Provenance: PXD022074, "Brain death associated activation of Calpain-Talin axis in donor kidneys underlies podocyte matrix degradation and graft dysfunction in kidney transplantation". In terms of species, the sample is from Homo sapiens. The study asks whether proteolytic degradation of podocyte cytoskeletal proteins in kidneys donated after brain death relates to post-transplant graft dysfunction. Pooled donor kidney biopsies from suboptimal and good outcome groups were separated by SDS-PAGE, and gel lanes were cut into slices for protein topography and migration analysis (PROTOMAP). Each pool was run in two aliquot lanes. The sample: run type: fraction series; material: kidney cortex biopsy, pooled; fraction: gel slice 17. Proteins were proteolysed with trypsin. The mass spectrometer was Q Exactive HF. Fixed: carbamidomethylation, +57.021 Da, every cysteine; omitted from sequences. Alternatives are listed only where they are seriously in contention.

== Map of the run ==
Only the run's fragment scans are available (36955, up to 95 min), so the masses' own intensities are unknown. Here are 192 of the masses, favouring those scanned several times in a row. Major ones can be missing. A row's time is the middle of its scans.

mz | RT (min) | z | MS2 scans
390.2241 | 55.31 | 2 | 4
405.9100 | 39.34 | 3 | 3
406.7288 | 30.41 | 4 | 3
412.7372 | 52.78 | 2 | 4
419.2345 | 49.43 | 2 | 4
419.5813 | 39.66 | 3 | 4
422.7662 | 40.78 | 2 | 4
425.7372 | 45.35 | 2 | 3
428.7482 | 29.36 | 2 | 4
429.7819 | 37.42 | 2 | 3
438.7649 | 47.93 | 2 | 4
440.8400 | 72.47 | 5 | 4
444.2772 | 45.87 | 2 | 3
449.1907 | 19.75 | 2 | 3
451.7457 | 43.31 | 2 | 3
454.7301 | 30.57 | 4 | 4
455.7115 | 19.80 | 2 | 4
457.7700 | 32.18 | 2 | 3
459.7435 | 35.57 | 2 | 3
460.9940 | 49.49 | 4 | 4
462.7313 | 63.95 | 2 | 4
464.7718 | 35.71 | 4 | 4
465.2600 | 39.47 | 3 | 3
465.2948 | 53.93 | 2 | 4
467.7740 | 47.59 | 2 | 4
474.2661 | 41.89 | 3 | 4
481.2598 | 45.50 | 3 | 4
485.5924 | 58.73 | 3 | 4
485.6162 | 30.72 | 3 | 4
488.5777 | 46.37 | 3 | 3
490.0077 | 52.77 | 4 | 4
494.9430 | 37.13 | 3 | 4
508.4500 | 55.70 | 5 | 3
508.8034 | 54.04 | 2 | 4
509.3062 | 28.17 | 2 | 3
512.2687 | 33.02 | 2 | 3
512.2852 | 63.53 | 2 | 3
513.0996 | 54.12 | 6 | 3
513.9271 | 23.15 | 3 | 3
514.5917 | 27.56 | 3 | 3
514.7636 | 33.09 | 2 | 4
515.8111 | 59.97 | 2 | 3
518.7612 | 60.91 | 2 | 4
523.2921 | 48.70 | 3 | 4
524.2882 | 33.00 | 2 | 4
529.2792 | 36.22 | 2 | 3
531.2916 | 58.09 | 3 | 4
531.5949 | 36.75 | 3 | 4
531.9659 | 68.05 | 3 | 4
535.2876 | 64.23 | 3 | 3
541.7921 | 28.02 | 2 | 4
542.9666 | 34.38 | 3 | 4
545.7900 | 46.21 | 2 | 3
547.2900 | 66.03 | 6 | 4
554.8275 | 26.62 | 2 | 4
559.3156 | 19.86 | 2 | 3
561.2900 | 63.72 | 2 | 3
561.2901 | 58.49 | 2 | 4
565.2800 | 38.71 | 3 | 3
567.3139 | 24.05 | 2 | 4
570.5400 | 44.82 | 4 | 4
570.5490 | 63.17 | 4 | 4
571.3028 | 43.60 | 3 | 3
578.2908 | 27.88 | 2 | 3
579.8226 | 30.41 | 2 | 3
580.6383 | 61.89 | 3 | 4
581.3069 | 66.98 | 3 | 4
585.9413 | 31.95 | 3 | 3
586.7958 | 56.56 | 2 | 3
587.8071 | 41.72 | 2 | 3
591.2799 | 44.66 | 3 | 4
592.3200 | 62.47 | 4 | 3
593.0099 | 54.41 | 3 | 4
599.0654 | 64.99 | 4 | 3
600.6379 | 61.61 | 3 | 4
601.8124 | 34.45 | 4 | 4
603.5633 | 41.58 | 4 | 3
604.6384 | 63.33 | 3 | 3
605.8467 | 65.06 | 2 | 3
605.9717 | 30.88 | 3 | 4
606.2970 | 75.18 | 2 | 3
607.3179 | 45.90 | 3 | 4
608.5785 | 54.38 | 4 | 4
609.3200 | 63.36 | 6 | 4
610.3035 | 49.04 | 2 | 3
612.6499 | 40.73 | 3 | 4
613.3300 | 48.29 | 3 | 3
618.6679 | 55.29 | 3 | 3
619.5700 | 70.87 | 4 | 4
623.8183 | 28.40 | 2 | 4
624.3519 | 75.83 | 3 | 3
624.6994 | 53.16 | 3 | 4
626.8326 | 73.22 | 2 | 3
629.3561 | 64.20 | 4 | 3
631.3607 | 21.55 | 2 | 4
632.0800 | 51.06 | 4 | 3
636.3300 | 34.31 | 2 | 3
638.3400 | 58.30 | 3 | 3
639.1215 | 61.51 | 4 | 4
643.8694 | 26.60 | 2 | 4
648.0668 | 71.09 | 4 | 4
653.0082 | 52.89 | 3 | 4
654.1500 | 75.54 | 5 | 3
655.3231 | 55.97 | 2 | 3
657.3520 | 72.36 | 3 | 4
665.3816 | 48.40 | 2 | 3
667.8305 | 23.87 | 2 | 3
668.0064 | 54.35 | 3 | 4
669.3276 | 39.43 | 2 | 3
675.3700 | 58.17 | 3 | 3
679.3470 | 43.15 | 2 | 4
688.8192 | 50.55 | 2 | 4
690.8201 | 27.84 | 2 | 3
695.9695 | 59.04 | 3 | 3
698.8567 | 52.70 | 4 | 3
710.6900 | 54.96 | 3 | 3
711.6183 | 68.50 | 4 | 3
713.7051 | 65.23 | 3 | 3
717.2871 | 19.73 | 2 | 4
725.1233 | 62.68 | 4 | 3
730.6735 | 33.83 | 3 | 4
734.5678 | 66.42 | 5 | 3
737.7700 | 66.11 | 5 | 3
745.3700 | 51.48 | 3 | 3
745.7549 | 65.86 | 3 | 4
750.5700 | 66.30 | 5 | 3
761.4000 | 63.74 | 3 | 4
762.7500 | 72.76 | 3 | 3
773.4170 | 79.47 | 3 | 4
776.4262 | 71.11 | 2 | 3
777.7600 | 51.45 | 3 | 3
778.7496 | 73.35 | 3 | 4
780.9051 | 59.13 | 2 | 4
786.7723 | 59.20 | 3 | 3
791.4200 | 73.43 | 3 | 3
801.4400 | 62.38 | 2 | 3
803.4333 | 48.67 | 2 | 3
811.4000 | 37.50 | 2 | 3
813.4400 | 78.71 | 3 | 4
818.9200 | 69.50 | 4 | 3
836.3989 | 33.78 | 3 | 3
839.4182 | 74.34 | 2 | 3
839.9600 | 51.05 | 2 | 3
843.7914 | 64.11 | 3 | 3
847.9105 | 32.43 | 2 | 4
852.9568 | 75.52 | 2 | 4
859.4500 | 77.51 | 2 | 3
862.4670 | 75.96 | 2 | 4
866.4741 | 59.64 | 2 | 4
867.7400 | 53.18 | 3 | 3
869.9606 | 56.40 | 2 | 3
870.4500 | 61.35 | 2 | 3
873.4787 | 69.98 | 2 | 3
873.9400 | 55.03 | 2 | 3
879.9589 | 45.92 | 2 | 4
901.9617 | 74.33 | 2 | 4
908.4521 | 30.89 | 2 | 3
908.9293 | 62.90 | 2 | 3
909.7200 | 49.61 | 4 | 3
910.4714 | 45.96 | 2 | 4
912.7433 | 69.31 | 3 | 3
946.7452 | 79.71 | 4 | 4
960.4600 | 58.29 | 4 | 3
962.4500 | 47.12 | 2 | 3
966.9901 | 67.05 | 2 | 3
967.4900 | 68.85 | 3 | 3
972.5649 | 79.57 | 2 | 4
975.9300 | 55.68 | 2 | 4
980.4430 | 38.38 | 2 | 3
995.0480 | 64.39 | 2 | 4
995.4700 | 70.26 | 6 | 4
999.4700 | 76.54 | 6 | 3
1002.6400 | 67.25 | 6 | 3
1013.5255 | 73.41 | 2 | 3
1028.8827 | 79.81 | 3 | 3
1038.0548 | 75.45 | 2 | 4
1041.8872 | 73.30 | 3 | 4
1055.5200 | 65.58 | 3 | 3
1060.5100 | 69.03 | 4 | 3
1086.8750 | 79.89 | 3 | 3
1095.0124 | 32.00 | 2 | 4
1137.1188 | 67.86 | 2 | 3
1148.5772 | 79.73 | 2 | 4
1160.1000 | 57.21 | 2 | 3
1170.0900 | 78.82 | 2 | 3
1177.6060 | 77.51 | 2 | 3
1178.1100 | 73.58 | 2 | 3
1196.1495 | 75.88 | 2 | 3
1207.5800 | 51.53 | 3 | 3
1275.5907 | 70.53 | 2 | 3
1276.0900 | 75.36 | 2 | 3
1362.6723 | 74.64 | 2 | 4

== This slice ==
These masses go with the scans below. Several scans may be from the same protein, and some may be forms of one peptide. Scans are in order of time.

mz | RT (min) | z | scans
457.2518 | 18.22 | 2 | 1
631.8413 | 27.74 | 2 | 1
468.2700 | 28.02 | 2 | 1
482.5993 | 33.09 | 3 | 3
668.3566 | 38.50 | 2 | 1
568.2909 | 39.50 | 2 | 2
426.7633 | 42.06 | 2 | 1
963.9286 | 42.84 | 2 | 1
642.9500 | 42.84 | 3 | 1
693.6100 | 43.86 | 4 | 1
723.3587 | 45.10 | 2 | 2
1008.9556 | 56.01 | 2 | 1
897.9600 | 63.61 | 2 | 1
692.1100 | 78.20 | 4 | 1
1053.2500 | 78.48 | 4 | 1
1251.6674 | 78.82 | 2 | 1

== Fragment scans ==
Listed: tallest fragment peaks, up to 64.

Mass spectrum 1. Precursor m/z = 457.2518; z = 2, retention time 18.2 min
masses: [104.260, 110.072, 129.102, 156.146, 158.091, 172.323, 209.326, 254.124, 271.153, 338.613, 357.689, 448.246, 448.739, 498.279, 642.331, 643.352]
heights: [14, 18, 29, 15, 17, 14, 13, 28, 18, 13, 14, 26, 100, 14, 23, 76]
Best candidate: NRVQSGPR
P(correct): 0.70
Peak annotations:
158.09 y(1)-NH3
254.12 b(2)-NH3
271.15 b(2)
448.25 precursor-H2O++
448.74 precursor-NH3++
498.28 b(4)
642.33 b(6)
643.35 y(6)

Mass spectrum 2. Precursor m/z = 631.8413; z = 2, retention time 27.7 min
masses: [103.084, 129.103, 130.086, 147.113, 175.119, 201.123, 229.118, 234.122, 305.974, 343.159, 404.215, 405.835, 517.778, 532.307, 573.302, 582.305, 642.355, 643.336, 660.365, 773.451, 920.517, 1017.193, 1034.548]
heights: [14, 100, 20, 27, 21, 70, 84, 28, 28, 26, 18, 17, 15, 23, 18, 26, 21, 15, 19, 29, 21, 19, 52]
Best candidate: VENFIQKQEK
P(correct): 0.99
Peak annotations:
129.10 y(1)-H2O
130.09 y(1)-NH3
147.11 y(1)
201.12 a(2)
229.12 b(2)
343.16 b(3)
404.22 y(3)
517.78 y(8)++
532.31 y(4)
573.30 y(9)-H2O++
582.31 y(9)++
642.36 y(5)-H2O
643.34 y(5)-NH3
660.37 y(5)
773.45 y(6)
920.52 y(7)
1034.55 y(8)

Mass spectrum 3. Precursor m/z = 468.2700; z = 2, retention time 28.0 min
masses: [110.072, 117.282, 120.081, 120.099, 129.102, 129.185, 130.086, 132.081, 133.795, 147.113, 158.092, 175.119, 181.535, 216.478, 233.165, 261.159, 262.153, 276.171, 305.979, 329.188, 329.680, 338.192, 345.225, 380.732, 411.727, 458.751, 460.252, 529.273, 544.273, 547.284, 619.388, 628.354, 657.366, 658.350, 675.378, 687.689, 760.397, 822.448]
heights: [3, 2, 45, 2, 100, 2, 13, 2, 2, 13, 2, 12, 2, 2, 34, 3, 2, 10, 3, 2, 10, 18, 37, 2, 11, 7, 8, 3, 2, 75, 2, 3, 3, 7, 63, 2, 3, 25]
Best candidate: IFKSDGLR
P(correct): 0.95
Peak annotations:
120.08 F immonium
158.09 y(1)-NH3
175.12 y(1)
233.17 a(2)
261.16 b(2)
276.17 internal FK
329.19 y(6)-H2O++
329.68 y(6)-NH3++
338.19 y(6)++
345.23 y(3)
411.73 y(7)++
460.25 y(4)
529.27 y(5)-H2O
547.28 y(5)
657.37 y(6)-H2O
658.35 y(6)-NH3
675.38 y(6)
822.45 y(7)

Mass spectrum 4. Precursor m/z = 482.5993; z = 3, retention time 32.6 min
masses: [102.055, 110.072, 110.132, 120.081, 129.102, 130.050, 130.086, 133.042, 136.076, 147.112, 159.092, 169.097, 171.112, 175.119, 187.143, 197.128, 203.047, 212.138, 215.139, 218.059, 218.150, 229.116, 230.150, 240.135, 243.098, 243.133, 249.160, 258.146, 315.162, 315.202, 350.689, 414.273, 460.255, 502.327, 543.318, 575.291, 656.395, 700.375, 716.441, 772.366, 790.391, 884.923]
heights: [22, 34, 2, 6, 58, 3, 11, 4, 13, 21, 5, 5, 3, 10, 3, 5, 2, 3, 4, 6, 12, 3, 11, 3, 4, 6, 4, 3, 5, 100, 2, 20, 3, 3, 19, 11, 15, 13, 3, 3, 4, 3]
Best candidate: TKLGSSSEIEVPAK
P(correct): 0.99
Peak annotations:
102.06 E immonium
129.10 y(1)-H2O
130.09 y(1)-NH3
147.11 y(1)
169.10 internal PA
171.11 internal LG
197.13 internal VP
212.14 b(2)-H2O
215.14 internal EI-CO
218.15 y(2)
229.12 internal EV
230.15 b(2)
240.14 internal LGS-H2O
243.13 internal EI
258.15 internal LGS
315.20 y(3)
414.27 y(4)
543.32 y(5)
656.40 y(6)
790.39 b(8)

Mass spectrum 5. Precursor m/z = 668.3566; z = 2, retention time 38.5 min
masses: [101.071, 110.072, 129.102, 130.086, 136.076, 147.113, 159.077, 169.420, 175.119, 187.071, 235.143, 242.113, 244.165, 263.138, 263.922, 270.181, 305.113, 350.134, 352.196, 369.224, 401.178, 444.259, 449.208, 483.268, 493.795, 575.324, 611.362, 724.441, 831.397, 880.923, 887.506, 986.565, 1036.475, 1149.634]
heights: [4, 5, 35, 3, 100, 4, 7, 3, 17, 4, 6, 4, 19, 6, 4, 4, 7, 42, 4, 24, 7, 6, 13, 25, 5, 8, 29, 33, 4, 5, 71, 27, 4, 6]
Best candidate: DAYVYLKNPPR
P(correct): 0.99
Peak annotations:
136.08 Y immonium
159.08 a(2)
175.12 y(1)
187.07 b(2)
235.14 internal YV-CO
263.14 internal YV
350.13 b(3)
352.20 y(3)-NH3
369.22 y(3)
444.26 y(7)++
449.21 b(4)
483.27 y(4)
493.80 y(8)++
575.32 y(9)++
611.36 y(5)
724.44 y(6)
887.51 y(7)
986.57 y(8)
1149.63 y(9)

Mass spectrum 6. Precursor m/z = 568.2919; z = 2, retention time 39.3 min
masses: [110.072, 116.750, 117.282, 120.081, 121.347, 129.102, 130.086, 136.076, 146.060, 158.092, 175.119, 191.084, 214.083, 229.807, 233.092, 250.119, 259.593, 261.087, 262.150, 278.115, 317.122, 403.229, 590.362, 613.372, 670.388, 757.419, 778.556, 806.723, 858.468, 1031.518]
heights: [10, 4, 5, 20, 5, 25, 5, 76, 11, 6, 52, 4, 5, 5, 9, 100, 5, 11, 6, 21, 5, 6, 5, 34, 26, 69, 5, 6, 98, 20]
Best candidate: NYTSGPLLDR
P(correct): 0.99
Peak annotations:
136.08 Y immonium
158.09 y(1)-NH3
175.12 y(1)
250.12 a(2)
261.09 b(2)-NH3
278.12 b(2)
403.23 y(3)
613.37 y(5)
670.39 y(6)
757.42 y(7)
858.47 y(8)

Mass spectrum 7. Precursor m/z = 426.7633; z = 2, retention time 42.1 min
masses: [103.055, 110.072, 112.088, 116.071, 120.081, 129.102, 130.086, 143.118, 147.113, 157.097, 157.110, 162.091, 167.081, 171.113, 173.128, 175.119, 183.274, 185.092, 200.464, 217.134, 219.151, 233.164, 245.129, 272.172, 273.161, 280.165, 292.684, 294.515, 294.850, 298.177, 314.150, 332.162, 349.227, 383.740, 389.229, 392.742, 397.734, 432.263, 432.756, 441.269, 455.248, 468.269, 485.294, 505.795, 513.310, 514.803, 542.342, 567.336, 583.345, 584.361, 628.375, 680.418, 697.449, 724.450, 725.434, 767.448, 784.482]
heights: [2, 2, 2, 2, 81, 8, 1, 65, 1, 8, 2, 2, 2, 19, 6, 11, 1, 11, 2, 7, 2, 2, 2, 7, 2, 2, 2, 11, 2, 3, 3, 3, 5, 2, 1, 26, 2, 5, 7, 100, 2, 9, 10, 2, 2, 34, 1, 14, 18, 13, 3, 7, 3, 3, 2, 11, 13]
Best candidate: no peptide assigned

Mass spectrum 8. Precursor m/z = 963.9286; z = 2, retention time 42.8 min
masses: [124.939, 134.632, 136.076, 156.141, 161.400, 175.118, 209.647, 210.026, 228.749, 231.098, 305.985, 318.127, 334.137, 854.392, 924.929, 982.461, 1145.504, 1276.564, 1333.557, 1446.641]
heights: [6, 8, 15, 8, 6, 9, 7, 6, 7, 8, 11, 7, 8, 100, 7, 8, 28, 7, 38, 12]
Best candidate: YSTELGMYQPHCGLDR
P(correct): 0.90
Peak annotations:
136.08 Y immonium
175.12 y(1)
231.10 internal TE
318.13 internal STE
334.14 b(3)-H2O
854.39 y(7)
982.46 y(8)
1145.50 y(9)
1276.56 y(10)
1333.56 y(11)
1446.64 y(12)

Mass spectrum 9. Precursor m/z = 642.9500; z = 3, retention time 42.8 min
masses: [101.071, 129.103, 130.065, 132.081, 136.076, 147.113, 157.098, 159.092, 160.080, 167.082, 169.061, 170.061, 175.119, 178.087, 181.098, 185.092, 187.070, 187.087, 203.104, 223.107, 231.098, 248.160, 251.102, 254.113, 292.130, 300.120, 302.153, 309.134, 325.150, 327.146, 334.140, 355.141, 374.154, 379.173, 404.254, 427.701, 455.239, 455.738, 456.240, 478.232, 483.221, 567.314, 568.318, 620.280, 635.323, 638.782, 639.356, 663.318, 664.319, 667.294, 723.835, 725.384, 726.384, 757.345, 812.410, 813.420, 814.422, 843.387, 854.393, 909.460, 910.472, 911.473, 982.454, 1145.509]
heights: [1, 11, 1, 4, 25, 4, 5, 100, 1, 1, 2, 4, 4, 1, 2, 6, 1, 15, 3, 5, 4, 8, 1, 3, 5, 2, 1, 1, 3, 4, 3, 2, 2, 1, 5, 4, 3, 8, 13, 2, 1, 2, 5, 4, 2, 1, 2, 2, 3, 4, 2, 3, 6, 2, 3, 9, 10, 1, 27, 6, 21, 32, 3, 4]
Same neutral mass as scan 8, at another charge and at about the same time. Recurring here: that scan's y(1), y(7), y(8) and y(9).
Best candidate: YSTELGMYQPHCGLDR
P(correct): 0.90
Peak annotations:
101.07 Q immonium
136.08 Y immonium
175.12 y(1)
223.11 a(2)
251.10 b(2)
302.15 internal LGM
334.14 b(3)-H2O
379.17 y(6)++
427.70 y(7)++
483.22 y(8)-NH3++
620.28 y(5)
638.78 y(10)++
667.29 y(11)++
723.84 y(12)++
757.35 y(6)
854.39 y(7)
982.45 y(8)
1145.51 y(9)

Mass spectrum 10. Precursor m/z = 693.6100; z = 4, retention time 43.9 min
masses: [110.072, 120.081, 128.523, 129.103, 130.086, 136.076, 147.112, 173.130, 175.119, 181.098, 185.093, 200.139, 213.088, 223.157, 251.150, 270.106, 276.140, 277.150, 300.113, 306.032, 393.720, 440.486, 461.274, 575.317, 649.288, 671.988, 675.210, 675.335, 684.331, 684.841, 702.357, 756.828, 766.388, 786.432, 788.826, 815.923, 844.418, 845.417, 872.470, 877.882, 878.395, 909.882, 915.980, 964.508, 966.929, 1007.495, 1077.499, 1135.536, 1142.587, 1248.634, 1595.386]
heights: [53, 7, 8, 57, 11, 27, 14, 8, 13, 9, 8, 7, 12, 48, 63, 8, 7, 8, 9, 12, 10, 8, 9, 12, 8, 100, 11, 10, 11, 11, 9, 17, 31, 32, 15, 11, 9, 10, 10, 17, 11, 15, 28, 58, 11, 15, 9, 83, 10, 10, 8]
Best candidate: M(+15.99)KVTVGPDPSLVYRPDVDPEVAKDK
P(correct): 0.90
Peak annotations:
129.10 y(1)-H2O
130.09 y(1)-NH3
136.08 Y immonium
147.11 y(1)
270.11 internal GPD
276.14 b(2)
393.72 y(7)++
461.27 y(4)
575.32 b(5)
702.36 b(13)++
766.39 y(13)++
786.43 y(7)
815.92 y(14)++
844.42 b(8)
845.42 b(8) isotope
872.47 y(15)++
915.98 y(16)++
964.51 y(17)++
1248.63 y(23)++

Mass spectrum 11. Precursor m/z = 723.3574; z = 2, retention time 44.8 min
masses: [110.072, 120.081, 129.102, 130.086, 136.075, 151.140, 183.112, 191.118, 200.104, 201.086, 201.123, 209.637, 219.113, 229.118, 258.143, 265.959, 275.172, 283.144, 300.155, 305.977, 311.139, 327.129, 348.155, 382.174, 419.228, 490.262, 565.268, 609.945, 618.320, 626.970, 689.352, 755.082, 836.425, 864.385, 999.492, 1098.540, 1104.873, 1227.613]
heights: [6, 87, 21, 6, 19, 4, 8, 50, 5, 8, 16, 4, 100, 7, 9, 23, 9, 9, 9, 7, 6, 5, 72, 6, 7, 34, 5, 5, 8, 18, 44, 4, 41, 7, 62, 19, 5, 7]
Best candidate: FAEVYFAQSQQK
P(correct): 0.99
Peak annotations:
120.08 F immonium
129.10 y(1)-H2O
130.09 y(1)-NH3
136.08 Y immonium
191.12 a(2)
200.10 internal AQ
201.09 internal AE
201.12 internal EV-CO
219.11 b(2)
229.12 internal EV
258.14 y(2)-NH3
275.17 y(2)
283.14 internal YF-CO
300.16 internal AEV
311.14 internal YF
348.16 b(3)
382.17 internal YFA
490.26 y(4)
618.32 y(5)
689.35 y(6)
836.43 y(7)
999.49 y(8)
1227.61 y(10)

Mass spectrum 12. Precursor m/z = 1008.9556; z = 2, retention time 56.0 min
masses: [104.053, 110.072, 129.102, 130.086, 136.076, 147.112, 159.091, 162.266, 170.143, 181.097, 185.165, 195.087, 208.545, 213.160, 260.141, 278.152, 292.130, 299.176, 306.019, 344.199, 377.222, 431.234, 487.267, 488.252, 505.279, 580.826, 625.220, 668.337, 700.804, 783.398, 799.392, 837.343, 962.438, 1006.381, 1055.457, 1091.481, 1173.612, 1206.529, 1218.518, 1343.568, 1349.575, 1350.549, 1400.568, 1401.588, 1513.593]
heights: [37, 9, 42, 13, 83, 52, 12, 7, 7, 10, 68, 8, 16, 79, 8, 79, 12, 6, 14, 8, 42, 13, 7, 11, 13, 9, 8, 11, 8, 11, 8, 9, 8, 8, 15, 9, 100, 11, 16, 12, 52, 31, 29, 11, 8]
Best candidate: VLMSWGHDEYMYQVMK
P(correct): 0.99
Peak annotations:
104.05 M immonium
110.07 H immonium
129.10 y(1)-H2O
130.09 y(1)-NH3
136.08 Y immonium
147.11 y(1)
159.09 W immonium
185.17 a(2)
195.09 internal GH
213.16 b(2)
260.14 y(2)-H2O
278.15 y(2)
292.13 internal YQ
344.20 b(3)
377.22 y(3)
431.23 b(4)
487.27 y(4)-H2O
488.25 y(4)-NH3
505.28 y(4)
668.34 y(5)
700.80 y(11)++
799.39 y(6)
837.34 y(13)++
962.44 y(7)
1055.46 b(9)
1091.48 y(8)
1206.53 y(9)
1218.52 b(10)
1343.57 y(10)
1349.58 b(11)

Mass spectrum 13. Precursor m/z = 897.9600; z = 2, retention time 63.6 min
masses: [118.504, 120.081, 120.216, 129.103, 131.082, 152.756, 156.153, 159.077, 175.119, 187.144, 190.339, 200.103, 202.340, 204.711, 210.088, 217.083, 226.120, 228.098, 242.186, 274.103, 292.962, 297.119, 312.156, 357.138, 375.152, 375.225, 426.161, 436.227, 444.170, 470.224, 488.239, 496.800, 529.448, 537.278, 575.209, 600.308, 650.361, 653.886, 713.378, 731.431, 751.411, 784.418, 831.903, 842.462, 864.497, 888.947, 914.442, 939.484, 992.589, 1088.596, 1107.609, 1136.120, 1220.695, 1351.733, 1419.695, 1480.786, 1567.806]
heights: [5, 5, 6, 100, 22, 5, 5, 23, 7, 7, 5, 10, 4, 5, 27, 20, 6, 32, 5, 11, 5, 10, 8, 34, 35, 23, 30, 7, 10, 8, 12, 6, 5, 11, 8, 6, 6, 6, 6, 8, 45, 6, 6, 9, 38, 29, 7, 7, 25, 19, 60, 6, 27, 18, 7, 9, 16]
Best candidate: KYYTNNFITNLTFR
P(correct): 0.80
Peak annotations:
120.08 F immonium
175.12 y(1)
650.36 y(5)
751.41 y(6)
864.50 y(7)
888.95 precursor-H2O++
1107.61 y(9)-H2O

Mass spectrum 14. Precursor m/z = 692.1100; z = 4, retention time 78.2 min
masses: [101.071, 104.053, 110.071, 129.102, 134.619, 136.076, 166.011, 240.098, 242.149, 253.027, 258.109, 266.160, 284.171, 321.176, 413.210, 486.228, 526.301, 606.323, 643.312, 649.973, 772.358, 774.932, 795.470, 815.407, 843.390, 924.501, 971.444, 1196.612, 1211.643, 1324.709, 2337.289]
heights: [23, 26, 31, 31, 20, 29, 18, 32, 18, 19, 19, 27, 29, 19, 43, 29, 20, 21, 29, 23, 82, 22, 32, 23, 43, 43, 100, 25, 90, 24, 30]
Best candidate: ATGREQEAQVEQLLGMVEGLVLEHK picked at isotope +1
P(correct): 0.70
Runners-up: ATGREQEAQVEQ(+0.98)LLGMVEGLVLEHK (confidence 0.20)
Peak annotations for the leading candidate:
101.07 Q immonium
104.05 M immonium
110.07 H immonium
129.10 y(1)-H2O
240.10 internal EQ-H2O
242.15 internal QL
258.11 internal EQ
266.16 y(2)-H2O
284.17 y(2)
413.21 y(3)
486.23 b(9)++
526.30 y(4)
606.32 y(11)++
643.31 b(6)
772.36 b(7)
774.93 y(14)-NH3++
795.47 y(7)
843.39 b(8)
924.50 y(8)
971.44 b(9)
1211.64 y(11)
1324.71 y(12)

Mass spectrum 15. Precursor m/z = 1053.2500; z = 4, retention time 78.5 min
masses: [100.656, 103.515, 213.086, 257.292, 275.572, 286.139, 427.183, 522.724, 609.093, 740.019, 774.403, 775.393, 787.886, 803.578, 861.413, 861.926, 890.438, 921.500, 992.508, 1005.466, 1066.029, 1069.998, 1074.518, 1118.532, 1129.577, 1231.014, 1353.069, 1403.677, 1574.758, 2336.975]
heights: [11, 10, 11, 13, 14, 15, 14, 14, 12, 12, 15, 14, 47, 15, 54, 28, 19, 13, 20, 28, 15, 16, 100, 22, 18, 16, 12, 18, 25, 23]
Best candidate: KMTVMEAVDLLDGLVDESDPDVDFPNSFHAFQTAEGIR picked at isotope +1
P(correct): 0.60
Peak annotations:
213.09 internal DP
286.14 internal AVD
774.40 y(7)
787.89 y(14)++
861.41 y(15)++
890.44 b(8)
992.51 y(9)
1005.47 b(9)
1074.52 y(19)++
1118.53 b(10)
1129.58 y(10)
1403.68 b(13)
1574.76 y(14)

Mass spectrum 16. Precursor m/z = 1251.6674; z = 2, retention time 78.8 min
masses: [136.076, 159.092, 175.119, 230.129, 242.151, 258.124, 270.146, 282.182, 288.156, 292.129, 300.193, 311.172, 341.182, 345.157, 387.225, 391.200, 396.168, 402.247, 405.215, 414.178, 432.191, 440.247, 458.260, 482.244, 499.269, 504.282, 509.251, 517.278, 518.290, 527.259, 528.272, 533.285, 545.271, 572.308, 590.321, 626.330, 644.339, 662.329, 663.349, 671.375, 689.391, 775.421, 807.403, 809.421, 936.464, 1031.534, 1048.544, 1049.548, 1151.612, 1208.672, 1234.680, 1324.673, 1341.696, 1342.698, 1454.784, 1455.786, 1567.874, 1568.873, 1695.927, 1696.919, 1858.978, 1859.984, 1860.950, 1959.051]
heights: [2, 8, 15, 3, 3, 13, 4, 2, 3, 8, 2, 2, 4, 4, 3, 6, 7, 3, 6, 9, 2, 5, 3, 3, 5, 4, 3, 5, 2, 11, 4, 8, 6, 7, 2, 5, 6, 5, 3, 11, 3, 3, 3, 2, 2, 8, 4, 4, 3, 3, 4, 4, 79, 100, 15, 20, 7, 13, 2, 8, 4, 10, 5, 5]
Best candidate: AWSSIVYQLIPNVQQLEMNLR
P(correct): 0.99
Peak annotations:
136.08 Y immonium
159.09 W immonium
175.12 y(1)
230.13 a(2)
242.15 internal QL
258.12 b(2)
270.15 internal SSI-H2O
282.18 internal SIV-H2O
288.16 internal SSI
292.13 internal YQ
300.19 internal SIV
311.17 internal PNV
345.16 b(3)
387.23 internal SSIV
391.20 internal VYQ
402.25 y(3)
405.22 internal YQL
414.18 b(4)-H2O
432.19 b(4)
504.28 internal IVYQ
517.28 a(5)
527.26 b(5)-H2O
533.29 y(4)
545.27 b(5)
626.33 b(6)-H2O
644.34 b(6)
662.33 y(5)
775.42 y(6)
807.40 b(7)
1031.53 y(8)
1048.54 b(9)
1049.55 b(9) isotope
1324.67 y(11)-NH3
1341.70 y(11)
1342.70 y(11) isotope
1454.78 y(12)
1455.79 y(12) isotope
1567.87 y(13)
1568.87 y(13) isotope
1695.93 y(14)
1858.98 y(15)

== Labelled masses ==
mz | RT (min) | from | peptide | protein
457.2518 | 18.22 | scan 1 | NRVQSGPR (uncertain) | MLEC, if the peptide is right
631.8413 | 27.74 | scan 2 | VENFIQKQEK | PITPNB
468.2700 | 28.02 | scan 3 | IFKSDGLR | SLC25A4
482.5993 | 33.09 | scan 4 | TKLGSSSEIEVPAK | APOOL
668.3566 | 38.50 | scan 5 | DAYVYLKNPPR | APOOL
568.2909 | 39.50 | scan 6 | NYTSGPLLDR | MIOX
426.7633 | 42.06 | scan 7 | no label | -
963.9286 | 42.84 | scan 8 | YSTELGMYQPHCGLDR | MIOX
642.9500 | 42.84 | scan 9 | YSTELGMYQPHCGLDR | MIOX
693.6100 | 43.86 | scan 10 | M(+15.99)KVTVGPDPSLVYRPDVDPEVAKDK | MIOX
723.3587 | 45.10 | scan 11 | FAEVYFAQSQQK | MLEC
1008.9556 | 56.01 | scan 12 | VLMSWGHDEYMYQVMK | MIOX
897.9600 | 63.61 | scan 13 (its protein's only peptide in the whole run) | KYYTNNFITNLTFR (uncertain) | CLCA2, if the peptide is right (rests on one peptide)
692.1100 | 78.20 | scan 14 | ATGREQEAQVEQLLGMVEGLVLEHK picked at isotope +1 (uncertain) | GIMAP1
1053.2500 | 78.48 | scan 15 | KMTVMEAVDLLDGLVDESDPDVDFPNSFHAFQTAEGIR picked at isotope +1 (uncertain) | MIOX, if the peptide is right
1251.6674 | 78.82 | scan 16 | AWSSIVYQLIPNVQQLEMNLR | RRAGA (or a close relative)

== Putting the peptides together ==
- Scans 4 and 5: 2 peptides of MICOS complex subunit MIC27 (APOOL, Q6UXV4). These scans cover residues 99-109 and 199-212 of its 268 residues.
- Scans 6, 8, 9, 10 and 12: 4 peptides of Inositol oxygenase (MIOX, Q9UGB7). These scans cover residues 1-25, 30-39 and 172-203 of its 285 residues. Scan 15 may belong here too.